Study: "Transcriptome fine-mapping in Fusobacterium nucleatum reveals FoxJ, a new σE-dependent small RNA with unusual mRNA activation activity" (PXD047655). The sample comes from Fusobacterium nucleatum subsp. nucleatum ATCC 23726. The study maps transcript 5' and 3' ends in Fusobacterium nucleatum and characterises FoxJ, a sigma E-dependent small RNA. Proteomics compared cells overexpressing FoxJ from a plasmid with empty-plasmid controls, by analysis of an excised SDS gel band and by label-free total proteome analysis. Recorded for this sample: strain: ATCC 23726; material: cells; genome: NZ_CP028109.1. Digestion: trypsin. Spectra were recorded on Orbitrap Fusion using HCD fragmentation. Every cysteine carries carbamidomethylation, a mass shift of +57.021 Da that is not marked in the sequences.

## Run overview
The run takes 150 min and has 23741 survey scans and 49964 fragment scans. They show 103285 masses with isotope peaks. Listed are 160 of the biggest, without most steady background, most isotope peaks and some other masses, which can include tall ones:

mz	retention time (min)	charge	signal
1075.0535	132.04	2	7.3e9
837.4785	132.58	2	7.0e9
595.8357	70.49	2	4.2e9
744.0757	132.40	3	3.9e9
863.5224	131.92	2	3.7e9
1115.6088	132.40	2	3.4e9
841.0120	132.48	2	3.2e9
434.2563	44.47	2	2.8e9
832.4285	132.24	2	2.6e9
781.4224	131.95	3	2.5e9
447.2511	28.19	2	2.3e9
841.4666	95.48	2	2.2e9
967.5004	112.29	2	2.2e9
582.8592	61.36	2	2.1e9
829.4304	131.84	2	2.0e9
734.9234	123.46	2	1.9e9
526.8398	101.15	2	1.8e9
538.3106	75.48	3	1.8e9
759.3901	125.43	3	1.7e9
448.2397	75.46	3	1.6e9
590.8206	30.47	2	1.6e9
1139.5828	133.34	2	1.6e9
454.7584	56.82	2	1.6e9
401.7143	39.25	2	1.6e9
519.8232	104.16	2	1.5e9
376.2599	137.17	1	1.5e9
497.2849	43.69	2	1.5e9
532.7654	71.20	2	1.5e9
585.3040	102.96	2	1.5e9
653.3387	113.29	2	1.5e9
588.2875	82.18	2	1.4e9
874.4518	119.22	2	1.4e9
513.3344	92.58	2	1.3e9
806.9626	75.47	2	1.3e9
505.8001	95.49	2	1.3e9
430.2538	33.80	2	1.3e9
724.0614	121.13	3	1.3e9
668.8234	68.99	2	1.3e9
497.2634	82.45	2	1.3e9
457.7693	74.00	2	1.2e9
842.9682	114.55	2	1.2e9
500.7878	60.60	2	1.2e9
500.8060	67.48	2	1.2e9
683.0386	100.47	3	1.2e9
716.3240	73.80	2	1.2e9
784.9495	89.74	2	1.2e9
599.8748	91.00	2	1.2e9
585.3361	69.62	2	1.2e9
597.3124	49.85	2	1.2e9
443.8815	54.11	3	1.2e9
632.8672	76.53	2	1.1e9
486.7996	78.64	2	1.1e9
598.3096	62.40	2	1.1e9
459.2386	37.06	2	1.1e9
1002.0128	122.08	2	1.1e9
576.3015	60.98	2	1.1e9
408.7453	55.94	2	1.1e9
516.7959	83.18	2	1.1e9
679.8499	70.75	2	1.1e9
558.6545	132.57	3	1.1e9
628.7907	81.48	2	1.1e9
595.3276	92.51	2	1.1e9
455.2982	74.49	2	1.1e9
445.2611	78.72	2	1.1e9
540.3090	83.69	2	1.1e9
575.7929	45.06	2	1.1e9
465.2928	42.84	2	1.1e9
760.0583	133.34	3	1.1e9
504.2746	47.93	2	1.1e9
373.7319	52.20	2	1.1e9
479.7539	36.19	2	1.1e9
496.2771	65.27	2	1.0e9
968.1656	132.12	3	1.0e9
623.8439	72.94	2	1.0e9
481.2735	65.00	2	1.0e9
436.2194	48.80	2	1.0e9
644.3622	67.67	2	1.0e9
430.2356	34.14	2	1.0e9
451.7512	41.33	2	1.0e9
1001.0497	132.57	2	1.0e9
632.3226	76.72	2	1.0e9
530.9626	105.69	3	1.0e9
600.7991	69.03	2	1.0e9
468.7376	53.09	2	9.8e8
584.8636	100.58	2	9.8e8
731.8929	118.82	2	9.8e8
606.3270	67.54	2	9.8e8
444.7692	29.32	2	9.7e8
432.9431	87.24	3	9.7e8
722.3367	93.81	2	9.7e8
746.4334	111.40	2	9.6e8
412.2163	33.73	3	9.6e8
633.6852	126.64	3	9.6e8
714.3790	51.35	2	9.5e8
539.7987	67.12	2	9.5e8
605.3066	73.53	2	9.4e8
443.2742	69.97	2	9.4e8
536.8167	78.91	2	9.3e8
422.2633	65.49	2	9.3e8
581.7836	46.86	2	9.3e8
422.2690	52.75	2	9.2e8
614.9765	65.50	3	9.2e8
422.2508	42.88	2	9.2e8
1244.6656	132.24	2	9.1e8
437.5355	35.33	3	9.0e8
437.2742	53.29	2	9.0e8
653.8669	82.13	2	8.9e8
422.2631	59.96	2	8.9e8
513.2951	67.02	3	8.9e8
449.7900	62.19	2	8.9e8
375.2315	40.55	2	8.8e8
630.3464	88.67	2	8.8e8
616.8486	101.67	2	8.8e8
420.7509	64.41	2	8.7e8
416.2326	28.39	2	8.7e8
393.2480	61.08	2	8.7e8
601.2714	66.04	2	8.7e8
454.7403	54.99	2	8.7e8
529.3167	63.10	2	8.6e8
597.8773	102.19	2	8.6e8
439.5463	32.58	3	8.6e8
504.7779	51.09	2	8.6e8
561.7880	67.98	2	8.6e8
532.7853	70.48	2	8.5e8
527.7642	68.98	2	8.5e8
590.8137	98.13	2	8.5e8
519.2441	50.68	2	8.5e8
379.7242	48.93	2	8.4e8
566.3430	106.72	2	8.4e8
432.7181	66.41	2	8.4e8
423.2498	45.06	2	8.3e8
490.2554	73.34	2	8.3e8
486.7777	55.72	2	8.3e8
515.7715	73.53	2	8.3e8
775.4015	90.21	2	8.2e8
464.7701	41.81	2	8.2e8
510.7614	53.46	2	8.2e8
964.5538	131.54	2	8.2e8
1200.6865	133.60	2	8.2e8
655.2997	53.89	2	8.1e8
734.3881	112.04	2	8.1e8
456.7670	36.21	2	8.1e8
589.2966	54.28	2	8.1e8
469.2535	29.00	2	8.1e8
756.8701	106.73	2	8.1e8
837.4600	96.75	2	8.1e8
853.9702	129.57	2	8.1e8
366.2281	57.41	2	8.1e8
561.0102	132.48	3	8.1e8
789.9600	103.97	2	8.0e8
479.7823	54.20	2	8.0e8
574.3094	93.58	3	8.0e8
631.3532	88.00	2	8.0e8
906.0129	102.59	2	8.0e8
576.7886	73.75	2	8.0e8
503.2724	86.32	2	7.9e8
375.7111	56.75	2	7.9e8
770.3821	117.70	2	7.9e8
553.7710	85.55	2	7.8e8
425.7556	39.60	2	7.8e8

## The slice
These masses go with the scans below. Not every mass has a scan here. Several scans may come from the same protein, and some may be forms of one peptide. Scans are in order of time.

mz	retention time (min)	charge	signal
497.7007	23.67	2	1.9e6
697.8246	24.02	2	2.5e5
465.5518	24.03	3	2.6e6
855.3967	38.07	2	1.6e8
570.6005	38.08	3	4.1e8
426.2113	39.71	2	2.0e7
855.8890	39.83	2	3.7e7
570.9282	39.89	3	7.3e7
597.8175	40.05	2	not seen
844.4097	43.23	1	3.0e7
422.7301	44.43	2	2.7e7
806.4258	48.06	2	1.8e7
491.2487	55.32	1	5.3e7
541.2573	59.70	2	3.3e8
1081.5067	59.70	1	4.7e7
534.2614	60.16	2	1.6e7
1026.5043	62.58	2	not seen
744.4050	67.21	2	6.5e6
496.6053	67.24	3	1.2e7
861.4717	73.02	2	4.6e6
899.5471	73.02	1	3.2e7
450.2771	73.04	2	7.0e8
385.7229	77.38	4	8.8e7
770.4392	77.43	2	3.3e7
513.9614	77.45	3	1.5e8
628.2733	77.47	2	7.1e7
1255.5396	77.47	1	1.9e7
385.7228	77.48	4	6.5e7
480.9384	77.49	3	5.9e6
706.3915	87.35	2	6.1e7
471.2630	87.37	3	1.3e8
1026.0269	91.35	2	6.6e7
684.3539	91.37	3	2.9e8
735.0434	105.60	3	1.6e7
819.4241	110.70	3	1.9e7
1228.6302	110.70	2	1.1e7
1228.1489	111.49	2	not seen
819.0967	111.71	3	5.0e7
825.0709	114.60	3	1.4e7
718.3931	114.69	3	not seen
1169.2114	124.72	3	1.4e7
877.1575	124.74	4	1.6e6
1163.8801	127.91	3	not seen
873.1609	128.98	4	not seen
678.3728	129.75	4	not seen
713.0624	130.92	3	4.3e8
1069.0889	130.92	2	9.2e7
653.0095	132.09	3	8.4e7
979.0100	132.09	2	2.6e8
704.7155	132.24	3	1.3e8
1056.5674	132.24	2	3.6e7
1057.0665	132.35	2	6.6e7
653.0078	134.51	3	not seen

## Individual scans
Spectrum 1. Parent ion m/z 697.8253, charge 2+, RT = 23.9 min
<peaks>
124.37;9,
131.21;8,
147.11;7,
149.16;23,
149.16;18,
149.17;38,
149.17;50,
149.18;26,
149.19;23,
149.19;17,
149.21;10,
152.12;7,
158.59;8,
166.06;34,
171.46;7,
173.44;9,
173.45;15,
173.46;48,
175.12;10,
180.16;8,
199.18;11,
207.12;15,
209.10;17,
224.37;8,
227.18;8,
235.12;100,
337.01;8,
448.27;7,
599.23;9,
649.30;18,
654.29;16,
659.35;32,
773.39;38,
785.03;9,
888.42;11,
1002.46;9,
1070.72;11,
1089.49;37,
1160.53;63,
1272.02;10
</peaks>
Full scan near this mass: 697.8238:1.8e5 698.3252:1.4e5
Top candidate: PHASNDNPSSNVR
Posterior probability: 99%
Fragment matches: 175.12 (y1) | 207.12 (a2) | 209.10 (internal HA) | 235.12 (b2) | 649.30 (y12++) | 659.35 (y6) | 773.39 (y7) | 888.42 (y8) | 1002.46 (y9) | 1089.49 (y10) | 1160.53 (y11)

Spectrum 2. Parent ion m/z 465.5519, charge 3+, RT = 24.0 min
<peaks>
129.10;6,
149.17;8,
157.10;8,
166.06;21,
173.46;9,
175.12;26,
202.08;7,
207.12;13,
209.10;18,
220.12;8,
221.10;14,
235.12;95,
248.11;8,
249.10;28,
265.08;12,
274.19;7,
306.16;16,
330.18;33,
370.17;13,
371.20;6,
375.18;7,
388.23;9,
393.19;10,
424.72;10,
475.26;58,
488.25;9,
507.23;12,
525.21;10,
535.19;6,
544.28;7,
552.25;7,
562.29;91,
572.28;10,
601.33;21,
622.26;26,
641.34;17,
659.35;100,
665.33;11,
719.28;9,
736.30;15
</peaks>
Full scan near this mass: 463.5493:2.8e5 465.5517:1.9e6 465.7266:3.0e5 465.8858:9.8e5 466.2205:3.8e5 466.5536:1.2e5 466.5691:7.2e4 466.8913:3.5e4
The same neutral mass as scan 1, at another charge and at about the same time. Recurring here: that scan's b2, y1 and y6.
Top candidate: PHASNDNPSSNVR
Posterior probability: 99%
Fragment matches: 175.12 (y1) | 202.08 (internal SN) | 207.12 (a2) | 209.10 (internal HA) | 235.12 (b2) | 274.19 (y2) | 306.16 (b3) | 330.18 (y6++) | 371.20 (y3-NH3) | 375.18 (b4-H2O) | 388.23 (y3) | 393.19 (b4) | 475.26 (y4) | 507.23 (b5) | 544.28 (y5-H2O) | 562.29 (y5) | 622.26 (b6) | 641.34 (y6-H2O) | 659.35 (y6) | 719.28 (b7-NH3) | 736.30 (b7)

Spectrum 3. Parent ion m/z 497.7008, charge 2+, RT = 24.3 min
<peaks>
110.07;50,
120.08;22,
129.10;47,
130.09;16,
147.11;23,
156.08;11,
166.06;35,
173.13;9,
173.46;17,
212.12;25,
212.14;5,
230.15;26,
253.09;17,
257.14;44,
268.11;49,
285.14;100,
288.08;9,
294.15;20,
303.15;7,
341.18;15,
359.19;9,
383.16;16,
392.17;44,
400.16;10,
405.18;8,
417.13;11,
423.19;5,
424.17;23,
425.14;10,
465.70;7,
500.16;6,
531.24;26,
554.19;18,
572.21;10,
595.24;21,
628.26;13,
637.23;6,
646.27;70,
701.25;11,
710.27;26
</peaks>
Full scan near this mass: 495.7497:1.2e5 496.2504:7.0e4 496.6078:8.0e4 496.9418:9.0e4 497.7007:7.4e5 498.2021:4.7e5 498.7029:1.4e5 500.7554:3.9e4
Top candidate: FHN(deam)GDEM(ox)K
Posterior probability: 99%
Fragment matches: 110.07 (Imm-H) | 120.08 (Imm-F) | 129.10 (y1-H2O) | 130.09 (y1-NH3) | 147.11 (y1) | 230.15 (y2-CH4SO) | 253.09 (internal HN(deam)) | 257.14 (a2) | 285.14 (b2) | 288.08 (internal N(deam)GD) | 294.15 (y2) | 359.19 (y3-CH4SO) | 392.17 (y7-CH4SO++) | 400.16 (b3) | 405.18 (y3-H2O) | 417.13 (internal N(deam)GDE) | 423.19 (y3) | 424.17 (y7++) | 425.14 (internal HN(deam)GD) | 465.70 (prec-CH4SO++) | 531.24 (y5-CH4SO) | 572.21 (b5) | 595.24 (y5) | 646.27 (y6-CH4SO) | 701.25 (b6) | 710.27 (y6)

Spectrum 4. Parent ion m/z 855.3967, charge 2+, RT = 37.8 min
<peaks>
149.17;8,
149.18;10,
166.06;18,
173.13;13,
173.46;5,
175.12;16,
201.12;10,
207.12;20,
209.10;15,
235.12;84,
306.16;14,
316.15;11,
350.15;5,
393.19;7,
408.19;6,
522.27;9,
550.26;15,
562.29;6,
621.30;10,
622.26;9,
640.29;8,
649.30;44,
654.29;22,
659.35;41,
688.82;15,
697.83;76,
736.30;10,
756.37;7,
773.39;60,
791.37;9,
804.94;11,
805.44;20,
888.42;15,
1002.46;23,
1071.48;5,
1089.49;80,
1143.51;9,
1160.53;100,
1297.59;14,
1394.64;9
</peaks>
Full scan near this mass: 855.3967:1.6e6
Against scan 1, the neutral mass is about 315.14 Da heavier. The peaks in common include that scan's y1, y6, y7, y8, y9, y10, y11 and y12++. Moved by the same mass: scan 1's b2 to 550.26 (b5 here).
Top candidate: SLDPHASNDNPSSNVR
Posterior probability: 99%
Fragment matches: 173.13 (a2) | 175.12 (y1) | 201.12 (b2) | 207.12 (internal PH-CO) | 209.10 (internal HA) | 235.12 (internal PH) | 306.16 (internal PHA) | 316.15 (b3) | 350.15 (internal DPH) | 393.19 (internal PHAS) | 522.27 (a5) | 550.26 (b5) | 562.29 (y5) | 621.30 (b6) | 622.26 (internal PHASND) | 640.29 (y12-H2O++) | 649.30 (y12++) | 659.35 (y6) | 688.82 (y13-H2O++) | 697.83 (y13++) | 756.37 (y7-NH3) | 773.39 (y7) | 888.42 (y8) | 1002.46 (y9) | 1071.48 (y10-H2O) | 1089.49 (y10) | 1143.51 (y11-NH3) | 1160.53 (y11) | 1297.59 (y12) | 1394.64 (y13)

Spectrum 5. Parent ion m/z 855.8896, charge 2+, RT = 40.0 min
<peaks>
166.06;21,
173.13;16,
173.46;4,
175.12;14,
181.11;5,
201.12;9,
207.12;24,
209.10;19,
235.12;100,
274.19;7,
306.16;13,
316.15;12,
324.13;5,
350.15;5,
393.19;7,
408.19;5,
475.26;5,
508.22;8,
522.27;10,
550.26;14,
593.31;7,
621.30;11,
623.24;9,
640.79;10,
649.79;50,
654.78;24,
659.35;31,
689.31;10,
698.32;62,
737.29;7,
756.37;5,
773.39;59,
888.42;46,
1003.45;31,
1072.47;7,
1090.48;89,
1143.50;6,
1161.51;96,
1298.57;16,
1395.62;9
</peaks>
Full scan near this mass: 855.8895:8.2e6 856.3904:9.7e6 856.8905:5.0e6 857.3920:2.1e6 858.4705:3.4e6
Compared with scan 4, this peptide measures about 0.99 Da heavier. The peaks in common include scan 4's b2, b3, b5, b6, y1, y6, y7 and y8. Moved by the same mass, divided by the ion's charge: scan 4's y9 to 1003.45, y10 to 1090.48, y11 to 1161.51, y12 to 1298.57, y12++ to 649.79.
Top candidate: SLDPHASN(deam)DNPSSNVR
Posterior probability: 99%
Fragment matches: 173.13 (a2) | 175.12 (y1) | 181.11 (internal HA-CO) | 201.12 (b2) | 207.12 (internal PH-CO) | 209.10 (internal HA) | 235.12 (internal PH) | 274.19 (y2) | 306.16 (internal PHA) | 316.15 (b3) | 350.15 (internal DPH) | 393.19 (internal PHAS) | 475.26 (y4) | 508.22 (internal PHASN(deam)) | 522.27 (a5) | 550.26 (b5) | 593.31 (a6) | 621.30 (b6) | 623.24 (internal PHASN(deam)D) | 640.79 (y12-H2O++) | 649.79 (y12++) | 659.35 (y6) | 689.31 (y13-H2O++) | 698.32 (y13++) | 756.37 (y7-NH3) | 773.39 (y7) | 888.42 (y8) | 1003.45 (y9) | 1072.47 (y10-H2O) | 1090.48 (y10) | 1143.50 (y11-H2O) | 1161.51 (y11) | 1298.57 (y12) | 1395.62 (y13)

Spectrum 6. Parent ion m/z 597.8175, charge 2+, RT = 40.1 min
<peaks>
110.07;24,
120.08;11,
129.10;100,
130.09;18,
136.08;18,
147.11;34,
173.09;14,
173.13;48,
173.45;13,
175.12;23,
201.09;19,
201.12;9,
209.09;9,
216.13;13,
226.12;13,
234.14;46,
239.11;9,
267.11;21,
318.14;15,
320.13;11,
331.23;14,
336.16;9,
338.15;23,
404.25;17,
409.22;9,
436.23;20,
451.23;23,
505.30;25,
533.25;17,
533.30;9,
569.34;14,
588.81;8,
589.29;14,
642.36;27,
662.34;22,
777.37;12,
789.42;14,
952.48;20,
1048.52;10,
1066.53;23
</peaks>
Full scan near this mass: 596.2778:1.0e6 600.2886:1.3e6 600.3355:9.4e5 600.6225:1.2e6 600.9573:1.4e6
Top candidate: KNYFHTGISK
Posterior probability: 99%
Fragment matches: 110.07 (Imm-H) | 120.08 (Imm-F) | 129.10 (y1-H2O) | 130.09 (y1-NH3) | 136.08 (Imm-Y) | 147.11 (y1) | 173.13 (internal IS-CO) | 201.12 (internal IS) | 216.13 (y2-H2O) | 226.12 (b2-NH3) | 234.14 (y2) | 239.11 (internal HT) | 404.25 (y4) | 409.22 (internal HTGI) | 505.30 (y5) | 588.81 (prec-H2O++) | 642.36 (y6) | 789.42 (y7) | 952.48 (y8) | 1048.52 (b9) | 1066.53 (y9)

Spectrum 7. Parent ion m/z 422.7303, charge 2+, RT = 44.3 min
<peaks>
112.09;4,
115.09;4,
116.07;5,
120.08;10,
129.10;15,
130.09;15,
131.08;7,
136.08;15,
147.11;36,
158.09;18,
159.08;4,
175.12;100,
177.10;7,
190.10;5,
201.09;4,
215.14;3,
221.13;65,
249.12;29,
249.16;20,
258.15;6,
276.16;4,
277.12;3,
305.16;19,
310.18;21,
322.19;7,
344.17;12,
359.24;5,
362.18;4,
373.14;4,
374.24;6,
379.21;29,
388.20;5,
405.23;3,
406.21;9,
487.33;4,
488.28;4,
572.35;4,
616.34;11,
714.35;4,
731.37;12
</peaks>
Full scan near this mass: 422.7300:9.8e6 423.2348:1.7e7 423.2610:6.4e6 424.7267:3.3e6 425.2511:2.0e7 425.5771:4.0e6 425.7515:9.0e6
Top candidate: LN(deam)GAEIAR
Posterior probability: 98%
Fragment matches: 112.09 (Imm-R-NH3) | 158.09 (y1-NH3) | 175.12 (y1) | 258.15 (a3) | 359.24 (y3) | 373.14 (internal N(deam)GAE) | 488.28 (y4) | 616.34 (y6) | 714.35 (y7-NH3) | 731.37 (y7)

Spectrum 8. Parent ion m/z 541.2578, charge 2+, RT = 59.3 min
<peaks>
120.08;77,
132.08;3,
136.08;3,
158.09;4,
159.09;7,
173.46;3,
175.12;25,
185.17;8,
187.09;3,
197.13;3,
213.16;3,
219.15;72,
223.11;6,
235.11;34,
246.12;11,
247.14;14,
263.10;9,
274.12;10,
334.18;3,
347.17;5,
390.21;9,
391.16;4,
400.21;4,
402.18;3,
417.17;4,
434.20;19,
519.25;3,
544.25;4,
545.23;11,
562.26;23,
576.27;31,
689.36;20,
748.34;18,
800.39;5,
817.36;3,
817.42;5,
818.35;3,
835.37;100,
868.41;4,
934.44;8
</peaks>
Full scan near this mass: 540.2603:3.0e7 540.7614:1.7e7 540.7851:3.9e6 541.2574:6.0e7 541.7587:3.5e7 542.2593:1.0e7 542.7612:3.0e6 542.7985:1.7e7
Top candidate: FVSWQSGDR
Posterior probability: 99%
Fragment matches: 120.08 (Imm-F) | 158.09 (y1-NH3) | 159.09 (Imm-W) | 175.12 (y1) | 219.15 (a2) | 246.12 (internal SW-CO) | 247.14 (b2) | 274.12 (internal SW) | 334.18 (b3) | 347.17 (y3) | 402.18 (internal SWQ) | 417.17 (y4-NH3) | 434.20 (y4) | 544.25 (y5-H2O) | 545.23 (y5-NH3) | 562.26 (y5) | 748.34 (y6) | 817.36 (y7-H2O) | 818.35 (y7-NH3) | 835.37 (y7) | 934.44 (y8)

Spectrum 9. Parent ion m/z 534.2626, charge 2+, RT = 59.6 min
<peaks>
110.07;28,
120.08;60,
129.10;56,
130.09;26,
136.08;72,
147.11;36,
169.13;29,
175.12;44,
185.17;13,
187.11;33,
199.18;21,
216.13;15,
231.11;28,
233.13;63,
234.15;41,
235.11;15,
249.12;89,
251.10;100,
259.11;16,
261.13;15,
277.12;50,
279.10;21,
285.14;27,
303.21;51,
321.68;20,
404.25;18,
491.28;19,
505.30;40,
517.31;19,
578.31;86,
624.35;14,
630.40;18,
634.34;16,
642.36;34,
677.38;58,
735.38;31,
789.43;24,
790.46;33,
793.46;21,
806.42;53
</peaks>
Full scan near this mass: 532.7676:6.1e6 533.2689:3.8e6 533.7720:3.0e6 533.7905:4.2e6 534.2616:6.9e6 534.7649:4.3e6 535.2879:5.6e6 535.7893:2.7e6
Compared with scan 6, this peptide measures about 127.11 Da lighter. Recurring here: that scan's y1, y2, y4, y5, y6 and y7.
Top candidate: N(deam)YFHTGISK
Posterior probability: 95%
Fragment matches: 110.07 (Imm-H) | 120.08 (Imm-F) | 129.10 (y1-H2O) | 130.09 (y1-NH3) | 136.08 (Imm-Y) | 147.11 (y1) | 216.13 (y2-H2O) | 234.15 (y2) | 251.10 (a2) | 279.10 (b2) | 321.68 (y6++) | 404.25 (y4) | 505.30 (y5) | 624.35 (y6-H2O) | 642.36 (y6) | 789.43 (y7)

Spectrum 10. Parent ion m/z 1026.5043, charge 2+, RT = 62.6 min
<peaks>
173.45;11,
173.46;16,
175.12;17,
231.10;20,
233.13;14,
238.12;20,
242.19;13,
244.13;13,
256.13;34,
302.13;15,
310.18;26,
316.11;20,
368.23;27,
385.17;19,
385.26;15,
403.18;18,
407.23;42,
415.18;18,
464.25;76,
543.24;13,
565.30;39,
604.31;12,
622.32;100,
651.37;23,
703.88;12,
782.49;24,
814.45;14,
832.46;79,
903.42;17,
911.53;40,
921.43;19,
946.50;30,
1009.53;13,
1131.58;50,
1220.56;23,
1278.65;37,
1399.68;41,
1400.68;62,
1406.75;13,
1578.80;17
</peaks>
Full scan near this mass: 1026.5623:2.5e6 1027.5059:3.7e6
Top candidate: ATTEAGDKFGQNPIGTGPYK
Posterior probability: 99%
Fragment matches: 231.10 (internal TE) | 244.13 (internal DK) | 256.13 (b3-H2O) | 302.13 (internal TEA) | 310.18 (y2) | 385.17 (b4-H2O) | 403.18 (b4) | 407.23 (y3) | 464.25 (y4) | 565.30 (y5) | 604.31 (y6-H2O) | 622.32 (y6) | 703.88 (y13++) | 814.45 (y8-H2O) | 832.46 (y8) | 903.42 (b9-H2O) | 921.43 (b9) | 946.50 (y9) | 1131.58 (y11) | 1220.56 (b12) | 1278.65 (y12) | 1406.75 (y13) | 1578.80 (y15)

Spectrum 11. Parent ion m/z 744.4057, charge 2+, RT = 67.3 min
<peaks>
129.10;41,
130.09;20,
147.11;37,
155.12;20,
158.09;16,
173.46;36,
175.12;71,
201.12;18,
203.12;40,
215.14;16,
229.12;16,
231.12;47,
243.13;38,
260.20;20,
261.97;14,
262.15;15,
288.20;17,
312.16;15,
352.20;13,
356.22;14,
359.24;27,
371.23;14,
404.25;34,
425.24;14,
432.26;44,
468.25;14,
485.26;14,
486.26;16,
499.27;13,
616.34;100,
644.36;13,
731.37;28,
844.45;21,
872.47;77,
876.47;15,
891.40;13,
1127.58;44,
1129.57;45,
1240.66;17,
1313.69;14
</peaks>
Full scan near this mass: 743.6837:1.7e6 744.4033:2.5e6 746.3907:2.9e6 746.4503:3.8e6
Against scan 7, the neutral mass is about 643.35 Da heavier. Recurring here: that scan's y1, y3, y6 and y7.
Top candidate: VMISGRLN(deam)GAEIAR
Posterior probability: 90%
Fragment matches: 158.09 (y1-NH3) | 175.12 (y1) | 201.12 (internal IS) | 203.12 (a2) | 215.14 (internal EI-CO) | 229.12 (internal LN(deam)) | 231.12 (b2) | 243.13 (internal EI) | 359.24 (y3) | 616.34 (y6) | 644.36 (b6) | 731.37 (y7) | 844.45 (y8) | 872.47 (b8) | 1127.58 (y11-NH3) | 1129.57 (b11) | 1240.66 (y12-NH3) | 1313.69 (b13)

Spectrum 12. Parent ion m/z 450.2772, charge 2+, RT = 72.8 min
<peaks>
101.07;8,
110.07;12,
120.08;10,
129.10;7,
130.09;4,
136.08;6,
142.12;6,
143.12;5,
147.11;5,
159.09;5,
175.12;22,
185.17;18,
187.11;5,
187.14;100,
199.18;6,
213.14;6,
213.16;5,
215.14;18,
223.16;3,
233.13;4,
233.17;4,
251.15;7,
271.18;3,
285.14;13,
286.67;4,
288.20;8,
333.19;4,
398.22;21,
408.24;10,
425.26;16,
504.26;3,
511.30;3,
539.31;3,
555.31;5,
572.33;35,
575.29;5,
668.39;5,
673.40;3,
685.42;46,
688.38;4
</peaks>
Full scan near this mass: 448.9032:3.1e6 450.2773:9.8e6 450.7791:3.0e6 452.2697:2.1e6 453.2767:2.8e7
Top candidate: TIIFHLR
Posterior probability: 99%
Fragment matches: 110.07 (Imm-H) | 120.08 (Imm-F) | 175.12 (y1) | 187.14 (a2) | 215.14 (b2) | 223.16 (internal HL-CO) | 251.15 (internal HL) | 271.18 (y2-NH3) | 285.14 (internal FH) | 286.67 (y4++) | 288.20 (y2) | 398.22 (internal IFH) | 408.24 (y3-NH3) | 425.26 (y3) | 511.30 (internal IIFH) | 555.31 (y4-NH3) | 572.33 (y4) | 668.39 (y5-NH3) | 685.42 (y5)

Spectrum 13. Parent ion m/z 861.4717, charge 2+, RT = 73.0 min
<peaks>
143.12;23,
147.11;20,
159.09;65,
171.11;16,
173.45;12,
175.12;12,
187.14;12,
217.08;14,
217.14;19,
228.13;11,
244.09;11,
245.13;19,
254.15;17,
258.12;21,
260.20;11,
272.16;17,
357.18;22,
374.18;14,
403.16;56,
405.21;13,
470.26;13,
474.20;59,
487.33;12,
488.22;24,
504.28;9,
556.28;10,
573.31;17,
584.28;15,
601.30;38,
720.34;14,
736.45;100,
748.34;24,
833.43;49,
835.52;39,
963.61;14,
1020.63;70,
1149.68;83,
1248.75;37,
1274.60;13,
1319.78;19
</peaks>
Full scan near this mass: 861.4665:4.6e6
Top candidate: SEWAVEGKVPLHTLR
Posterior probability: 99%
Fragment matches: 143.12 (internal AV-CO) | 159.09 (Imm-W) | 171.11 (internal AV) | 175.12 (y1) | 217.08 (b2) | 258.12 (internal WA) | 357.18 (internal AVEG) | 403.16 (b3) | 474.20 (b4) | 736.45 (y6) | 835.52 (y7) | 963.61 (y8) | 1020.63 (y9) | 1149.68 (y10) | 1248.75 (y11) | 1319.78 (y12)

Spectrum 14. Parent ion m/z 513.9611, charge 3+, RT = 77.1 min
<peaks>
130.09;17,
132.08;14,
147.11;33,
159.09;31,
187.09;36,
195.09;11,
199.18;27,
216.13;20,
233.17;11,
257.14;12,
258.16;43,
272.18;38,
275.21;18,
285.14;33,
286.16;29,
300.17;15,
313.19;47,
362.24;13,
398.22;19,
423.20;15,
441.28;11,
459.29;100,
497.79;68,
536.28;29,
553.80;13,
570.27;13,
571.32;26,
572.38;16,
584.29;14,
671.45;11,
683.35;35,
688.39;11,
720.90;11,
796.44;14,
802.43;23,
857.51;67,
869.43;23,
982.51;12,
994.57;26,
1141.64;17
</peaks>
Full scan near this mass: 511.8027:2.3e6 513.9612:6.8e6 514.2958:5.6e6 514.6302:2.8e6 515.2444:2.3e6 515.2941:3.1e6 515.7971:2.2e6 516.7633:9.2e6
Top candidate: VWIFHGEVLPSKK
Posterior probability: 99%
Fragment matches: 130.09 (y1-NH3) | 147.11 (y1) | 159.09 (Imm-W) | 195.09 (internal HG) | 216.13 (internal SK) | 257.14 (internal FH-CO) | 258.16 (a2) | 272.18 (internal WI-CO) | 275.21 (y2) | 285.14 (internal FH) | 286.16 (b2) | 300.17 (internal WI) | 313.19 (internal PSK) | 362.24 (y3) | 398.22 (internal IFH) | 423.20 (internal HGEV) | 441.28 (y4-H2O) | 459.29 (y4) | 497.79 (y9++) | 571.32 (y10++) | 572.38 (y5) | 671.45 (y6) | 720.90 (y12++) | 857.51 (y8) | 869.43 (b7) | 994.57 (y9) | 1141.64 (y10)

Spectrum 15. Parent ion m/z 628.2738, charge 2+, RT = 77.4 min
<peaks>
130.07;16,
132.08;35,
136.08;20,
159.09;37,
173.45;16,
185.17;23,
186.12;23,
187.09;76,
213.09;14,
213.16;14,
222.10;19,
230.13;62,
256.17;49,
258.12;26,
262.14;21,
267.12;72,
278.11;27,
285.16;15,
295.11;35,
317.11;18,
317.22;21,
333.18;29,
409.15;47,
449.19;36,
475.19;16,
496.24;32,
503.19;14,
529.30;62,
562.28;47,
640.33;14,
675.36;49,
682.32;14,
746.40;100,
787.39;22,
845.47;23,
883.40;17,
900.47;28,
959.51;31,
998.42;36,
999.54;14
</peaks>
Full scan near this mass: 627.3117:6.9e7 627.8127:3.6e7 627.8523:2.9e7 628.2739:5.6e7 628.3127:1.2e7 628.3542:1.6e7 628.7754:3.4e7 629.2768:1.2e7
Top candidate: AWDSNWYADK
Posterior probability: 99%
Fragment matches: 136.08 (Imm-Y) | 159.09 (Imm-W) | 230.13 (a2) | 258.12 (b2) | 262.14 (y2) | 317.11 (internal DSN) | 333.18 (y3) | 496.24 (y4) | 503.19 (internal WDSN) | 682.32 (y5) | 883.40 (y7) | 998.42 (y8)
Probably mixed in: MYNVAIIGCGR [z=2] - 295.11 (b2) | 409.15 (b3) | 449.19 (y4) | 562.28 (y5) | 675.36 (y6) | 746.40 (y7) | 845.47 (y8) | 959.51 (y9)

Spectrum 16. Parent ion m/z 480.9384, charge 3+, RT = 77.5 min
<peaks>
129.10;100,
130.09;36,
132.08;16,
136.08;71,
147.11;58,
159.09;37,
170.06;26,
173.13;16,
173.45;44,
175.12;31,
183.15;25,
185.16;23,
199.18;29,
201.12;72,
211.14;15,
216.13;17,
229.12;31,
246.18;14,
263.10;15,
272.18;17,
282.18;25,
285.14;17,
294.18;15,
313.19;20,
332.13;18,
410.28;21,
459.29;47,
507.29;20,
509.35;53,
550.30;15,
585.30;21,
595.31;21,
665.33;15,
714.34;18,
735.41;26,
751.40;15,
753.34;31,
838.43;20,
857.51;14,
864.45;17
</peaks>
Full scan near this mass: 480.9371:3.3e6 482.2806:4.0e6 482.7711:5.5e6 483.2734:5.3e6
Relative to scan 14, this peptide measures about 99.07 Da lighter. Recurring here: scan 14's y1, y4 and y8.
Top candidate: WIFHGEVLPSKK
Posterior probability: 85%
Fragment matches: 129.10 (y1-H2O) | 130.09 (y1-NH3) | 147.11 (y1) | 159.09 (Imm-W) | 272.18 (a2) | 459.29 (y4) | 857.51 (y8)

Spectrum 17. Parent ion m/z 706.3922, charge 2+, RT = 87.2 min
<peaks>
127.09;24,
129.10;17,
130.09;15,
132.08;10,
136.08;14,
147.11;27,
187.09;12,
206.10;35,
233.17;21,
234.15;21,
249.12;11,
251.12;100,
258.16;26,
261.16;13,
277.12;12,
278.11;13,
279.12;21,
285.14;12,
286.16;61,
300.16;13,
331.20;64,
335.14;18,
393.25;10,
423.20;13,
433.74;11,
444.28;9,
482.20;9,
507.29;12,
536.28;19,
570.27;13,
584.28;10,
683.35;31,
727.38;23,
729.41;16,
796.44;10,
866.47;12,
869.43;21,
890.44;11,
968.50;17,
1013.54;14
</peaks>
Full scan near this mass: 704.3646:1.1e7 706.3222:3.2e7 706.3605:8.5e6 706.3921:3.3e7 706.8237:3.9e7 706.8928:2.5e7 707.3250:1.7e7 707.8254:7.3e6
Against scan 14, the neutral mass is about 128.09 Da lighter. The peaks in common include scan 14's b2, b7 and y1. Shifted by that mass: that scan's y3 to 234.15 (y2 here), y4 to 331.20 (y3 here), y5 to 444.28 (y4 here), y8 to 729.41 (y7 here), y9 to 866.47 (y8 here).
Top candidate: VWIFHGEVLPSK
Posterior probability: 99%
Fragment matches: 129.10 (y1-H2O) | 130.09 (y1-NH3) | 147.11 (y1) | 233.17 (internal IF-CO) | 234.15 (y2) | 258.16 (a2) | 261.16 (internal IF) | 285.14 (internal FH) | 286.16 (b2) | 331.20 (y3) | 423.20 (internal HGEV) | 433.74 (y8++) | 444.28 (y4) | 729.41 (y7) | 866.47 (y8) | 869.43 (b7) | 968.50 (b8) | 1013.54 (y9)
Probably mixed in: MFENYGYNFVK [z=2] - 279.12 (b2) | 393.25 (y3) | 507.29 (y4) | 727.38 (y6) | 890.44 (y7)

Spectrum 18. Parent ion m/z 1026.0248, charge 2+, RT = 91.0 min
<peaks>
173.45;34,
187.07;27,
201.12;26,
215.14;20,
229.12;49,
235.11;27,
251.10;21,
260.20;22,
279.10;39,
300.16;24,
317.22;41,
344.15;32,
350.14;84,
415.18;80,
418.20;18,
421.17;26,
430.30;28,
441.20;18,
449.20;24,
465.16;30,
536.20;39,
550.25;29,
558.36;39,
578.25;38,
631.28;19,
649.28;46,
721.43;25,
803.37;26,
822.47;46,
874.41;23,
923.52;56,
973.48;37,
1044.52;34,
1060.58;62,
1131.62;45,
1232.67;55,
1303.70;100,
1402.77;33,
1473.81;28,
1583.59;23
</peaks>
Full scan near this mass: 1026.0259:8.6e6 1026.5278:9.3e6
Top candidate: ADIDYAVATAHTTYGALGIK
Posterior probability: 99%
Fragment matches: 187.07 (b2) | 201.12 (internal DI-CO) | 229.12 (internal DI) | 235.11 (internal YA) | 251.10 (internal DY-CO) | 260.20 (y2) | 279.10 (internal DY) | 300.16 (b3) | 317.22 (y3) | 344.15 (internal DID) | 350.14 (internal DYA) | 415.18 (b4) | 430.30 (y4) | 449.20 (internal DYAV) | 550.25 (a5) | 558.36 (y6) | 578.25 (b5) | 649.28 (b6) | 721.43 (y7) | 822.47 (y8) | 923.52 (y9) | 1060.58 (y10) | 1131.62 (y11) | 1232.67 (y12) | 1303.70 (y13) | 1402.77 (y14) | 1473.81 (y15)

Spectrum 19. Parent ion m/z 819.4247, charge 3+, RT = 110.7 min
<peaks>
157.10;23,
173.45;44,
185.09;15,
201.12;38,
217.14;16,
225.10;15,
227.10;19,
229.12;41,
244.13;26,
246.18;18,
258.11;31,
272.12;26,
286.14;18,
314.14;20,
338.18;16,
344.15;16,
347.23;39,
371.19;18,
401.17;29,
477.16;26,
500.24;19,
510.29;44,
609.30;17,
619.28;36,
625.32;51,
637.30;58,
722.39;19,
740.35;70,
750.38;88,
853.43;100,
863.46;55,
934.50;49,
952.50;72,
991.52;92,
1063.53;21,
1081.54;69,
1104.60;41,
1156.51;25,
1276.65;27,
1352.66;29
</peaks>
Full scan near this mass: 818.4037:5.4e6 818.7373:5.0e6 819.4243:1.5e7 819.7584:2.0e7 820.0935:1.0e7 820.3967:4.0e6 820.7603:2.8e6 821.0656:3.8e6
Top candidate: SPEVSHILAGIN(deam)GVEVLDDYTVK
Posterior probability: 95%
Fragment matches: 157.10 (a2) | 185.09 (b2) | 201.12 (internal TV) | 225.10 (internal SH) | 227.10 (internal PE) | 229.12 (internal EV) | 246.18 (y2) | 272.12 (internal N(deam)GV) | 286.14 (a3) | 314.14 (b3) | 338.18 (internal SHI) | 344.15 (internal LDD) | 347.23 (y3) | 401.17 (internal N(deam)GVE) | 500.24 (b5) | 510.29 (y4) | 609.30 (a6) | 619.28 (b6-H2O) | 625.32 (y5) | 637.30 (b6) | 722.39 (a7) | 740.35 (y6) | 750.38 (b7) | 853.43 (y7) | 863.46 (b8) | 934.50 (b9) | 952.50 (y8) | 991.52 (b10) | 1063.53 (y9-H2O) | 1081.54 (y9) | 1104.60 (b11) | 1276.65 (b13) | 1352.66 (y12)

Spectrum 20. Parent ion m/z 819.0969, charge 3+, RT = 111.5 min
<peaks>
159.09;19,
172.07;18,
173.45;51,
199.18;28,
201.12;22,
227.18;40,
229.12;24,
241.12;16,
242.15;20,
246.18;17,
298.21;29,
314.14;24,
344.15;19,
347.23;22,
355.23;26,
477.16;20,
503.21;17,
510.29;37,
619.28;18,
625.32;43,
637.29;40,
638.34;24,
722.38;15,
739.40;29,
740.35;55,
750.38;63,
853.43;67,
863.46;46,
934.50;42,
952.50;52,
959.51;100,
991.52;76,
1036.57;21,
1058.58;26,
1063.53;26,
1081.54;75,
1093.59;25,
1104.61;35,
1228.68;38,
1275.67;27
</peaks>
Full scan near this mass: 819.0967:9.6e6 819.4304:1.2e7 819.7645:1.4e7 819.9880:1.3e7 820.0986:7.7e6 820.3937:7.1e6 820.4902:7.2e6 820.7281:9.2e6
Relative to scan 19, this peptide measures about 0.98 Da lighter. Shared peaks include that scan's y2, y3, y4, y5, y6, y7, y8 and y9. Shifted by that mass: scan 19's b13 to 1275.67.
Top candidate: SPEVSHILAGINGVEVLDDYTVK
Posterior probability: 99%
Fragment matches: 172.07 (internal NG) | 199.18 (internal IL-CO) | 201.12 (internal TV) | 227.18 (internal IL) | 229.12 (internal EV) | 242.15 (internal LAG) | 246.18 (y2) | 298.21 (internal ILA) | 314.14 (b3) | 344.15 (internal LDD) | 347.23 (y3) | 355.23 (internal ILAG) | 510.29 (y4) | 619.28 (b6-H2O) | 625.32 (y5) | 637.29 (b6) | 638.34 (b13++) | 722.38 (a7) | 740.35 (y6) | 750.38 (b7) | 853.43 (y7) | 863.46 (b8) | 934.50 (b9) | 952.50 (y8) | 991.52 (b10) | 1063.53 (y9-H2O) | 1081.54 (y9) | 1104.61 (b11) | 1275.67 (b13)

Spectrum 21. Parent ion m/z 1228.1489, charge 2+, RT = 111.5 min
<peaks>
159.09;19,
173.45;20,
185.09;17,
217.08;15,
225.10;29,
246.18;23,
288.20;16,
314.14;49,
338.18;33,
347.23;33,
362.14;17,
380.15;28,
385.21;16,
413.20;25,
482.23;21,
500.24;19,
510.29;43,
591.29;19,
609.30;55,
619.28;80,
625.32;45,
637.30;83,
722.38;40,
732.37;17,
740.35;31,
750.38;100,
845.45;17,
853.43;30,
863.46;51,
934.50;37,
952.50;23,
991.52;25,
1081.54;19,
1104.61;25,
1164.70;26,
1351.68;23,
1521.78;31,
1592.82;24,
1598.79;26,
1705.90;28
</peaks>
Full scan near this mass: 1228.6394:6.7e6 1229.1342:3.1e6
Same neutral mass as scan 20, at another charge and at about the same time. The peaks in common include that scan's y2, y3, y4, y5, y6, y7, y8 and y9.
Top candidate: SPEVSHILAGINGVEVLDDYTVK
Posterior probability: 90%
Fragment matches: 185.09 (b2) | 225.10 (internal SH) | 246.18 (y2) | 314.14 (b3) | 338.18 (internal SHI) | 347.23 (y3) | 362.14 (internal DYT-H2O) | 380.15 (internal DYT) | 385.21 (a4) | 413.20 (b4) | 482.23 (b5-H2O) | 500.24 (b5) | 510.29 (y4) | 609.30 (a6) | 619.28 (b6-H2O) | 625.32 (y5) | 637.30 (b6) | 722.38 (a7) | 732.37 (b7-H2O) | 740.35 (y6) | 750.38 (b7) | 845.45 (b8-H2O) | 853.43 (y7) | 863.46 (b8) | 934.50 (b9) | 952.50 (y8) | 991.52 (b10) | 1081.54 (y9) | 1104.61 (b11) | 1351.68 (y12) | 1521.78 (y14) | 1592.82 (y15) | 1705.90 (y16)

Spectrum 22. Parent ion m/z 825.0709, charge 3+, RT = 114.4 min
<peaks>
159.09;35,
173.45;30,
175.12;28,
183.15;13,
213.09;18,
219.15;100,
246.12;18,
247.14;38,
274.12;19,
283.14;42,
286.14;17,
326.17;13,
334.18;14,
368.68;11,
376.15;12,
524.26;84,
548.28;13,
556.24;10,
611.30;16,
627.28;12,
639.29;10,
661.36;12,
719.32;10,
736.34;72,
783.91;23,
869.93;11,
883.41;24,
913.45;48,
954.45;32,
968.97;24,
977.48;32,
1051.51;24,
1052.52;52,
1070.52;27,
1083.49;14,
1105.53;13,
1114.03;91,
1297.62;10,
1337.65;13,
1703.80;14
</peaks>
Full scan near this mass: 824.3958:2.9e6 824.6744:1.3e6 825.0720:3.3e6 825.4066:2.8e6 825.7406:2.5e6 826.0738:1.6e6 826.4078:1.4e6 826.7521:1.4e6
Compared with scan 8, this peptide measures about 1391.69 Da heavier. Shared peaks include scan 8's b2, b3 and y1.
Top candidate: FVSWQSGDRITLEAFPDYWR
Posterior probability: 99%
Fragment matches: 159.09 (Imm-W) | 175.12 (y1) | 213.09 (internal PD) | 219.15 (a2) | 246.12 (internal SW-CO) | 247.14 (b2) | 274.12 (internal SW) | 334.18 (b3) | 368.68 (y5++) | 376.15 (internal PDY) | 524.26 (y3) | 639.29 (y4) | 719.32 (y5-NH3) | 736.34 (y5) | 783.91 (y12++) | 869.93 (y14++) | 883.41 (y6) | 913.45 (y15++) | 954.45 (y7) | 968.97 (y16-NH3++) | 977.48 (y16++) | 1070.52 (y17++) | 1083.49 (y8) | 1105.53 (y18-NH3++) | 1114.03 (y18++) | 1297.62 (y10)

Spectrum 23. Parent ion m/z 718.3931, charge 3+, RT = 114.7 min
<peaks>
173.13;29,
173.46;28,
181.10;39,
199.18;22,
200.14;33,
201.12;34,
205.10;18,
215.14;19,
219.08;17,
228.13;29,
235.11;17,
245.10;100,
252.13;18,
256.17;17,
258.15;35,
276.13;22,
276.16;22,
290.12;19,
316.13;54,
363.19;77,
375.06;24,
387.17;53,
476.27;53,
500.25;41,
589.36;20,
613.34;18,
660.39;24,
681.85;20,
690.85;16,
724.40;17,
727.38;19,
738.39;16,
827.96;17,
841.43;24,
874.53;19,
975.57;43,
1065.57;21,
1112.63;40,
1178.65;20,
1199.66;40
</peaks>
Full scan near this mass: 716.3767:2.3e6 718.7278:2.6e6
Top candidate: PM(ox)AAILNNLSHTTIAILSEK
Posterior probability: 99%
Fragment matches: 173.13 (internal LS-CO) | 181.10 (b2-CH4SO) | 200.14 (internal LN-CO) | 201.12 (internal LS) | 215.14 (internal TI) | 219.08 (internal M(ox)A) | 228.13 (internal LN) | 245.10 (b2) | 252.13 (b3-CH4SO) | 256.17 (internal AAI) | 258.15 (y2-H2O) | 276.16 (y2) | 290.12 (internal M(ox)AA) | 316.13 (b3) | 363.19 (y3) | 387.17 (b4) | 476.27 (y4) | 500.25 (b5) | 589.36 (y5) | 613.34 (b6) | 660.39 (y6) | 681.85 (b13-H2O++) | 690.85 (b13++) | 727.38 (b7) | 738.39 (b14-H2O++) | 841.43 (b8) | 874.53 (y8) | 975.57 (y9) | 1112.63 (y10) | 1199.66 (y11)

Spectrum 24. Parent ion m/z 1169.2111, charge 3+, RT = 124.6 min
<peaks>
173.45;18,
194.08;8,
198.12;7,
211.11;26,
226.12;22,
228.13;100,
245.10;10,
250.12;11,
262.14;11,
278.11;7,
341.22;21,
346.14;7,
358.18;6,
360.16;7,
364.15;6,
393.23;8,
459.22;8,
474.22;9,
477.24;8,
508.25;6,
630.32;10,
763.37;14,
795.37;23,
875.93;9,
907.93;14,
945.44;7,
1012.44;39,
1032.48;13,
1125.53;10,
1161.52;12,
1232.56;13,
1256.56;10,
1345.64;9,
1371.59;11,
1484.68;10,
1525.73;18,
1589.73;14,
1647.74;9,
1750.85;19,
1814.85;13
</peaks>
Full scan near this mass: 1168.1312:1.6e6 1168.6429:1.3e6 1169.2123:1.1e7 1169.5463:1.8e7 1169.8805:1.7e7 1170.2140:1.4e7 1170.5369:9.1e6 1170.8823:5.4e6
Top candidate: VQIFDTLMDLDDDGIPQPM(ox)LAESWERPDDK
Posterior probability: 90%
Fragment matches: 198.12 (internal PQ-CO) | 211.11 (b2-NH3) | 226.12 (internal PQ) | 228.13 (b2) | 245.10 (internal PM(ox)) | 262.14 (y2) | 341.22 (b3) | 346.14 (internal FDT-H2O) | 358.18 (internal PM(ox)L) | 360.16 (internal LMD) | 364.15 (internal FDT) | 474.22 (y4) | 477.24 (internal IFDT) | 630.32 (y5) | 763.37 (y13-CH4SO++) | 795.37 (y13++) | 875.93 (y15-CH4SO++) | 907.93 (y15++) | 945.44 (y7) | 1032.48 (y8) | 1161.52 (y9) | 1232.56 (y10) | 1345.64 (y11) | 1525.73 (y13-CH4SO) | 1589.73 (y13) | 1750.85 (y15-CH4SO) | 1814.85 (y15)

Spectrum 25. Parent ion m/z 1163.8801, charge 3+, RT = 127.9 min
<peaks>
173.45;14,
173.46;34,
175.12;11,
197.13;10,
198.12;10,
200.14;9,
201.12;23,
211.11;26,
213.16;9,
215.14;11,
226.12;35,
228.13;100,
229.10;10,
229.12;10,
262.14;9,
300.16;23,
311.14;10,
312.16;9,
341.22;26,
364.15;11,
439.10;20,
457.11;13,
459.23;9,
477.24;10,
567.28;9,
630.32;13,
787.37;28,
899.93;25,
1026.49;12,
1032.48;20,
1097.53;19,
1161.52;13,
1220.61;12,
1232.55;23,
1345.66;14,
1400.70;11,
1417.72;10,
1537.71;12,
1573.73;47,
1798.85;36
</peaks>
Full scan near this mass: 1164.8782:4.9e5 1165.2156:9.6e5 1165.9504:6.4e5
Compared with scan 24, this peptide measures about 15.99 Da lighter. Recurring here: that scan's b2, b3, y2, y5, y8, y9 and y10. Moved by the same mass, divided by the ion's charge: scan 24's y13 to 1573.73, y13++ to 787.37, y15 to 1798.85, y15++ to 899.93.
Top candidate: VQIFDTLMDLDDDGIPQPMLAESWERPDDK
Posterior probability: 90%
Fragment matches: 197.13 (internal TL-H2O) | 198.12 (internal PQ-CO) | 200.14 (a2) | 201.12 (internal DL-CO) | 211.11 (b2-NH3) | 215.14 (internal TL) | 226.12 (internal PQ) | 228.13 (b2) | 229.10 (y4-NH3++) | 229.12 (internal DL) | 262.14 (y2) | 341.22 (b3) | 364.15 (internal FDT) | 477.24 (internal IFDT) | 630.32 (y5) | 787.37 (y13++) | 899.93 (y15++) | 1032.48 (y8) | 1161.52 (y9) | 1232.55 (y10) | 1573.73 (y13) | 1798.85 (y15)

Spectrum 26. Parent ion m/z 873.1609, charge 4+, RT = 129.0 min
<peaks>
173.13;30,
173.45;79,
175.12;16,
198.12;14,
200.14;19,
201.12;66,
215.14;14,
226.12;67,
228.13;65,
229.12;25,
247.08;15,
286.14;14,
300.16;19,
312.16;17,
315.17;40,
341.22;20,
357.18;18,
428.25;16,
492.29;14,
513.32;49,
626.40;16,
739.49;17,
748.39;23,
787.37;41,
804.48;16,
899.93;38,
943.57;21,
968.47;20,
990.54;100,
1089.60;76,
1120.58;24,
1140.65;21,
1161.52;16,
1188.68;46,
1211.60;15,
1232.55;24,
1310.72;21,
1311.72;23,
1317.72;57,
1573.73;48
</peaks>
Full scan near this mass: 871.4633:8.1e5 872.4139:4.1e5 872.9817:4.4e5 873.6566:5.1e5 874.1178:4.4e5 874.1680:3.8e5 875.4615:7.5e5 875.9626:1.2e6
The same neutral mass as scan 25, in a different charge state. Shared peaks include that scan's b2, b3, y9, y10, y13, y13++ and y15++.
Top candidate: VQIFDTLMDLDDDGIPQPMLAESWERPDDK
Posterior probability: 60%
Fragment matches: 200.14 (a2) | 228.13 (b2) | 286.14 (internal DGI) | 341.22 (b3) | 787.37 (y13++) | 899.93 (y15++) | 1161.52 (y9) | 1232.55 (y10) | 1573.73 (y13)

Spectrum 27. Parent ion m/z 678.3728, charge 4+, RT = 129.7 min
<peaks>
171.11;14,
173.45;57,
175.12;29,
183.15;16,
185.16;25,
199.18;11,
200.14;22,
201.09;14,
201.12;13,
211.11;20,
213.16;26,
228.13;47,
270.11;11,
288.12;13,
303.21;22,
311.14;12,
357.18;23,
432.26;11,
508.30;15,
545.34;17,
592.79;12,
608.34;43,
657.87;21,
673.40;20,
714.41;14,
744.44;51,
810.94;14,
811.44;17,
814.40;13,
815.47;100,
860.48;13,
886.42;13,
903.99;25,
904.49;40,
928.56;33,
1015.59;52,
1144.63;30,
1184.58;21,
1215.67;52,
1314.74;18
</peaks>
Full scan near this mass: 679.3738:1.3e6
Top candidate: VQEIKDLN(deam)GDAVLVAESIAAQIEKR
Posterior probability: 90%
Fragment matches: 171.11 (internal AV) | 175.12 (y1) | 185.16 (internal VL-CO) | 200.14 (a2) | 201.09 (internal AE) | 201.12 (internal SI) | 211.11 (b2-NH3) | 213.16 (internal VL) | 228.13 (b2) | 270.11 (internal AES-H2O) | 288.12 (internal AES) | 303.21 (y2) | 357.18 (b3) | 432.26 (y3) | 508.30 (y9++) | 545.34 (y4) | 592.79 (b11++) | 608.34 (y11++) | 657.87 (y12++) | 673.40 (y5) | 714.41 (y13++) | 744.44 (y6) | 815.47 (y7) | 928.56 (y8) | 1015.59 (y9) | 1144.63 (y10) | 1184.58 (b11) | 1215.67 (y11) | 1314.74 (y12)

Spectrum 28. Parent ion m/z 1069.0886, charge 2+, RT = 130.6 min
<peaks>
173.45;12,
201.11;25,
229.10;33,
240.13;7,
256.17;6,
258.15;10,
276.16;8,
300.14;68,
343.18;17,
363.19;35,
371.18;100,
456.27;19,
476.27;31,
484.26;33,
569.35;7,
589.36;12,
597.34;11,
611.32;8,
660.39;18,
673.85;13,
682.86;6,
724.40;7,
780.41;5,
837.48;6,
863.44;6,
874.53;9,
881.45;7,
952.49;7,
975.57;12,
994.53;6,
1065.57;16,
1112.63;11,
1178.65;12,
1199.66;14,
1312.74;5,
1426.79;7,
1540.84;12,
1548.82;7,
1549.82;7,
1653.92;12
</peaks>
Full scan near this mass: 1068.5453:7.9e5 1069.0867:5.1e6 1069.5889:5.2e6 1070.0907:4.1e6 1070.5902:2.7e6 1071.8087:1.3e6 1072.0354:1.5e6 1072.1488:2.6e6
Relative to scan 23, the neutral mass is about 15.99 Da lighter. Recurring here: scan 23's y3, y4, y5, y6, y8, y9, y10 and y11. Moved by the same mass: that scan's b2 to 229.10, b3 to 300.14, b4 to 371.18, b5 to 484.26, b6 to 597.34.
Top candidate: PMAAILNNLSHTTIAILSEK
Posterior probability: 99%
Fragment matches: 201.11 (a2) | 229.10 (b2) | 256.17 (internal AAI) | 258.15 (y2-H2O) | 276.16 (y2) | 300.14 (b3) | 343.18 (a4) | 363.19 (y3) | 371.18 (b4) | 456.27 (a5) | 476.27 (y4) | 484.26 (b5) | 569.35 (a6) | 589.36 (y5) | 597.34 (b6) | 660.39 (y6) | 673.85 (b13-H2O++) | 682.86 (b13++) | 874.53 (y8) | 975.57 (y9) | 1112.63 (y10) | 1199.66 (y11) | 1312.74 (y12) | 1426.79 (y13) | 1540.84 (y14) | 1548.82 (b15) | 1549.82 (b15 isotope) | 1653.92 (y15)

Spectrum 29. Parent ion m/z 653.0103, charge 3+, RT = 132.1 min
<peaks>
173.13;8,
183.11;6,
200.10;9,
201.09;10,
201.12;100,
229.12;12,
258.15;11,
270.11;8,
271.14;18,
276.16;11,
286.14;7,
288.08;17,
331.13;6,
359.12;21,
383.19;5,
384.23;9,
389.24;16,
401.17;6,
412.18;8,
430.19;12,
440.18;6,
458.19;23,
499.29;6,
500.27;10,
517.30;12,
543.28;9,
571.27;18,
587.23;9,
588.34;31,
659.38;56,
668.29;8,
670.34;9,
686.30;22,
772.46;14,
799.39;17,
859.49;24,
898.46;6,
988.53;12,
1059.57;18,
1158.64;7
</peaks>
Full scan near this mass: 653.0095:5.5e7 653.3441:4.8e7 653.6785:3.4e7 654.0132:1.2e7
Top candidate: DLN(deam)GDAVLVAESIAAQIEK
Posterior probability: 95%
Fragment matches: 200.10 (internal AQ) | 201.09 (internal AE) | 201.12 (a2) | 229.12 (b2) | 258.15 (y2-H2O) | 271.14 (internal AAQ) | 276.16 (y2) | 286.14 (internal LN(deam)G) | 288.08 (internal N(deam)GD) | 359.12 (internal N(deam)GDA) | 384.23 (internal IAAQ) | 389.24 (y3) | 401.17 (b4) | 499.29 (y4-H2O) | 500.27 (y4-NH3) | 517.30 (y4) | 587.23 (b6) | 588.34 (y5) | 659.38 (y6) | 668.29 (b7-H2O) | 686.30 (b7) | 772.46 (y7) | 799.39 (b8) | 859.49 (y8) | 898.46 (b9) | 988.53 (y9) | 1059.57 (y10) | 1158.64 (y11)

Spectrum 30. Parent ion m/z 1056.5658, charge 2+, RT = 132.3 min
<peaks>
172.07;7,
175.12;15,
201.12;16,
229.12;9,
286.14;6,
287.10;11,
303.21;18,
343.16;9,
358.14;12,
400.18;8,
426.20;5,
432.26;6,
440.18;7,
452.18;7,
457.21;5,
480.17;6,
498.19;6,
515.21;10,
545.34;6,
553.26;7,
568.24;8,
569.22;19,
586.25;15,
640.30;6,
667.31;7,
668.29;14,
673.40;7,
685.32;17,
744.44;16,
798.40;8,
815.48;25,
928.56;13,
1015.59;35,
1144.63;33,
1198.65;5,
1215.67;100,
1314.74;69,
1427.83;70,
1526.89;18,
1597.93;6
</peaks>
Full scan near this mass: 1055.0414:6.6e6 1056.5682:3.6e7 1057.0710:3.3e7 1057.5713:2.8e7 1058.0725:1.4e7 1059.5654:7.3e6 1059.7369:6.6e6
Relative to scan 27, this peptide measures about 598.35 Da lighter. Recurring here: that scan's y5, y6, y7, y8, y9, y10, y11 and y12. Moved by the same mass: scan 27's b11 to 586.25 (b6 here).
Top candidate: DLNGDAVLVAESIAAQIEKR
Posterior probability: 99%
Fragment matches: 172.07 (internal NG) | 175.12 (y1) | 201.12 (a2) | 229.12 (b2) | 286.14 (internal DAV) | 287.10 (internal NGD) | 303.21 (y2) | 343.16 (b3) | 358.14 (internal NGDA) | 400.18 (b4) | 432.26 (y3) | 498.19 (b5-NH3) | 515.21 (b5) | 545.34 (y4) | 568.24 (b6-H2O) | 569.22 (b6-NH3) | 586.25 (b6) | 667.31 (b7-H2O) | 668.29 (b7-NH3) | 673.40 (y5) | 685.32 (b7) | 744.44 (y6) | 798.40 (b8) | 815.48 (y7) | 928.56 (y8) | 1015.59 (y9) | 1144.63 (y10) | 1198.65 (y11-NH3) | 1215.67 (y11) | 1314.74 (y12) | 1427.83 (y13) | 1526.89 (y14) | 1597.93 (y15)

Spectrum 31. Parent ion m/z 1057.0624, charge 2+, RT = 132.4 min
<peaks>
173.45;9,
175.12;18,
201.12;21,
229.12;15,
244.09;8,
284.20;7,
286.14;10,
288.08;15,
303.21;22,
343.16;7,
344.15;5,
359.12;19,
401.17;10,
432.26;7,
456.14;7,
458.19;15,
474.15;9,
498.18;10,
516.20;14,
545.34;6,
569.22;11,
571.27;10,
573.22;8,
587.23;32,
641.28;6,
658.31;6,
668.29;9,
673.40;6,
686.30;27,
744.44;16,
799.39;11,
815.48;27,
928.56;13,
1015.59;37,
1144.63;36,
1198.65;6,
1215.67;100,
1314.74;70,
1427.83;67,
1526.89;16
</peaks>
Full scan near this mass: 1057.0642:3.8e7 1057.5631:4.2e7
Compared with scan 30, the neutral mass is about 0.99 Da heavier. Recurring here: scan 30's y7, y8, y9, y10, y11, y12, y13 and y14. Moved by the same mass: scan 30's b3 to 344.15, b4 to 401.17, b5 to 516.20, b6 to 587.23, b7 to 686.30.
Top candidate: DLN(deam)GDAVLVAESIAAQIEKR
Posterior probability: 95%
Fragment matches: 175.12 (y1) | 201.12 (a2) | 229.12 (b2) | 244.09 (internal GDA) | 284.20 (internal AVL) | 286.14 (internal LN(deam)G) | 288.08 (internal N(deam)GD) | 303.21 (y2) | 343.16 (internal GDAV) | 344.15 (b3) | 359.12 (internal N(deam)GDA) | 401.17 (b4) | 432.26 (y3) | 498.18 (b5-H2O) | 516.20 (b5) | 545.34 (y4) | 569.22 (b6-H2O) | 587.23 (b6) | 658.31 (a7) | 668.29 (b7-H2O) | 673.40 (y5) | 686.30 (b7) | 744.44 (y6) | 799.39 (b8) | 815.48 (y7) | 928.56 (y8) | 1015.59 (y9) | 1144.63 (y10) | 1198.65 (y11-NH3) | 1215.67 (y11) | 1314.74 (y12) | 1427.83 (y13) | 1526.89 (y14)

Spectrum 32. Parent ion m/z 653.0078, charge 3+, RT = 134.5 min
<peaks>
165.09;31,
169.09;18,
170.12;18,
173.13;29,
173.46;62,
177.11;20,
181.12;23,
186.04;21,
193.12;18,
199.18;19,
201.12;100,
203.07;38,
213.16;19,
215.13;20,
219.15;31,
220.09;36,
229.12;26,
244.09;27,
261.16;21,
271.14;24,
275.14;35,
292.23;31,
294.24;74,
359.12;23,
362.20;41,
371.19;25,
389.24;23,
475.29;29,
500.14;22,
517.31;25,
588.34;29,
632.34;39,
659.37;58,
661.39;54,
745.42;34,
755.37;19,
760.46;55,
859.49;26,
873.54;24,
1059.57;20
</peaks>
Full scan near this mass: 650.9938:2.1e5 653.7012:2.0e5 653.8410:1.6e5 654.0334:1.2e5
The same precursor as scan 29, but 2 min later. Shared peaks include that scan's b2, y3, y4, y5, y6, y8 and y10.
Top candidate: DLN(deam)GDAVLVAESIAAQIEK
Posterior probability: 80%
Fragment matches: 201.12 (a2) | 229.12 (b2) | 244.09 (internal GDA) | 271.14 (internal AAQ) | 359.12 (internal N(deam)GDA) | 371.19 (internal QIE) | 389.24 (y3) | 517.31 (y4) | 588.34 (y5) | 659.37 (y6) | 859.49 (y8) | 1059.57 (y10)

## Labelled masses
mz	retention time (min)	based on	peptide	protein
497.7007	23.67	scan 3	FHN(deam)GDEM(ox)K	oppA3
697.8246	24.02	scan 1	PHASNDNPSSNVR	oppA3
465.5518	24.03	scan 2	PHASNDNPSSNVR	oppA3
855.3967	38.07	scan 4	SLDPHASNDNPSSNVR	oppA3
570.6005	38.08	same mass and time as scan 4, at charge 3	SLDPHASNDNPSSNVR	oppA3
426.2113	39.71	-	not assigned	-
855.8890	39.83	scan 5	SLDPHASN(deam)DNPSSNVR	oppA3
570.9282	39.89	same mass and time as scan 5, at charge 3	SLDPHASN(deam)DNPSSNVR	oppA3
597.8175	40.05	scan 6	KNYFHTGISK	rpsC
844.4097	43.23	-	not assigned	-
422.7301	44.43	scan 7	LN(deam)GAEIAR	rpsC
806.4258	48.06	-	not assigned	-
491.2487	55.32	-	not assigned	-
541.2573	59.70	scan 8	FVSWQSGDR	oppA3
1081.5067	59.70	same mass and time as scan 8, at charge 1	FVSWQSGDR	oppA3
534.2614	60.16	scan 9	N(deam)YFHTGISK	rpsC
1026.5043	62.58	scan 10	ATTEAGDKFGQNPIGTGPYK	oppA3
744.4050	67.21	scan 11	VMISGRLN(deam)GAEIAR	rpsC
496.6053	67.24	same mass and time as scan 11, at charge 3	VMISGRLN(deam)GAEIAR	rpsC
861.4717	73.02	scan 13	SEWAVEGKVPLHTLR	rpsC
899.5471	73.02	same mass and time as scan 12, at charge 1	TIIFHLR	oppA3
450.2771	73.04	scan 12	TIIFHLR	oppA3
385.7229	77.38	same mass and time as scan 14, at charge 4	VWIFHGEVLPSKK	rpsC
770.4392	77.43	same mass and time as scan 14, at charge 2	VWIFHGEVLPSKK	rpsC
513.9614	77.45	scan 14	VWIFHGEVLPSKK	rpsC
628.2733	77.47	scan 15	AWDSNWYADK	rpsC
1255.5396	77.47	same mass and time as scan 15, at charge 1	AWDSNWYADK	rpsC
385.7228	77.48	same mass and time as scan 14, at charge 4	VWIFHGEVLPSKK	rpsC
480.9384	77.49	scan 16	WIFHGEVLPSKK	rpsC
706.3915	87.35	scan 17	VWIFHGEVLPSK	rpsC
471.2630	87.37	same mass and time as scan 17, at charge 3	VWIFHGEVLPSK	rpsC
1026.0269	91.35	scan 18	ADIDYAVATAHTTYGALGIK	rpsC
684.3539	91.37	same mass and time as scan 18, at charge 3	ADIDYAVATAHTTYGALGIK	rpsC
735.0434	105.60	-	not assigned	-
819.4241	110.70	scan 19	SPEVSHILAGIN(deam)GVEVLDDYTVK	oppA3
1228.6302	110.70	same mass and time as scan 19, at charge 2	SPEVSHILAGIN(deam)GVEVLDDYTVK	oppA3
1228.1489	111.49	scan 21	SPEVSHILAGINGVEVLDDYTVK	oppA3
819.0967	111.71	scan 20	SPEVSHILAGINGVEVLDDYTVK	oppA3
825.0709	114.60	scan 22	FVSWQSGDRITLEAFPDYWR	oppA3
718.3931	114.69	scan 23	PM(ox)AAILNNLSHTTIAILSEK	oppA3
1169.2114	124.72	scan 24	VQIFDTLMDLDDDGIPQPM(ox)LAESWERPDDK	oppA3
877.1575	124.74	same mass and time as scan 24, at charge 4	VQIFDTLMDLDDDGIPQPM(ox)LAESWERPDDK	oppA3
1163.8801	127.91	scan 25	VQIFDTLMDLDDDGIPQPMLAESWERPDDK	oppA3
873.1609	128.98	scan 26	VQIFDTLMDLDDDGIPQPMLAESWERPDDK (uncertain)	oppA3, if the peptide is right
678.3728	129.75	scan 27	VQEIKDLN(deam)GDAVLVAESIAAQIEKR	rpsC
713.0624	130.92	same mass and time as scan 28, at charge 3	PMAAILNNLSHTTIAILSEK	oppA3
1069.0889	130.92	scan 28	PMAAILNNLSHTTIAILSEK	oppA3
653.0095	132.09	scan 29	DLN(deam)GDAVLVAESIAAQIEK	rpsC
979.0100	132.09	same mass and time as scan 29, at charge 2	DLN(deam)GDAVLVAESIAAQIEK	rpsC
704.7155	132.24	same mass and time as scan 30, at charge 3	DLNGDAVLVAESIAAQIEKR	rpsC
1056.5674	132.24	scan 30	DLNGDAVLVAESIAAQIEKR	rpsC
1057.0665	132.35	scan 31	DLN(deam)GDAVLVAESIAAQIEKR	rpsC
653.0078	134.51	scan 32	DLN(deam)GDAVLVAESIAAQIEK (uncertain)	rpsC, if the peptide is right

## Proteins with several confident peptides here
- Scans 1, 2, 3, 4, 5, 8, 10, 12, 19, 20, 21, 22, 23, 24, 25 and 28: 10 peptides of ABC transporter, substrate-binding protein, family 5 (oppA3, D5RBV3). These scans cover residues 50-102, 107-114, 128-150 and 156-215 of its 511 residues. Scan 26 may belong here too.
- Scans 6, 7, 9, 11, 13, 14, 15, 16, 17, 18, 27, 29, 30 and 31: 13 peptides of Small ribosomal subunit protein uS3 (rpsC, Q8RIG1). These scans cover residues 17-26, 45-54, 104-128 and 153-214 of its 219 residues. Scan 32 may belong here too.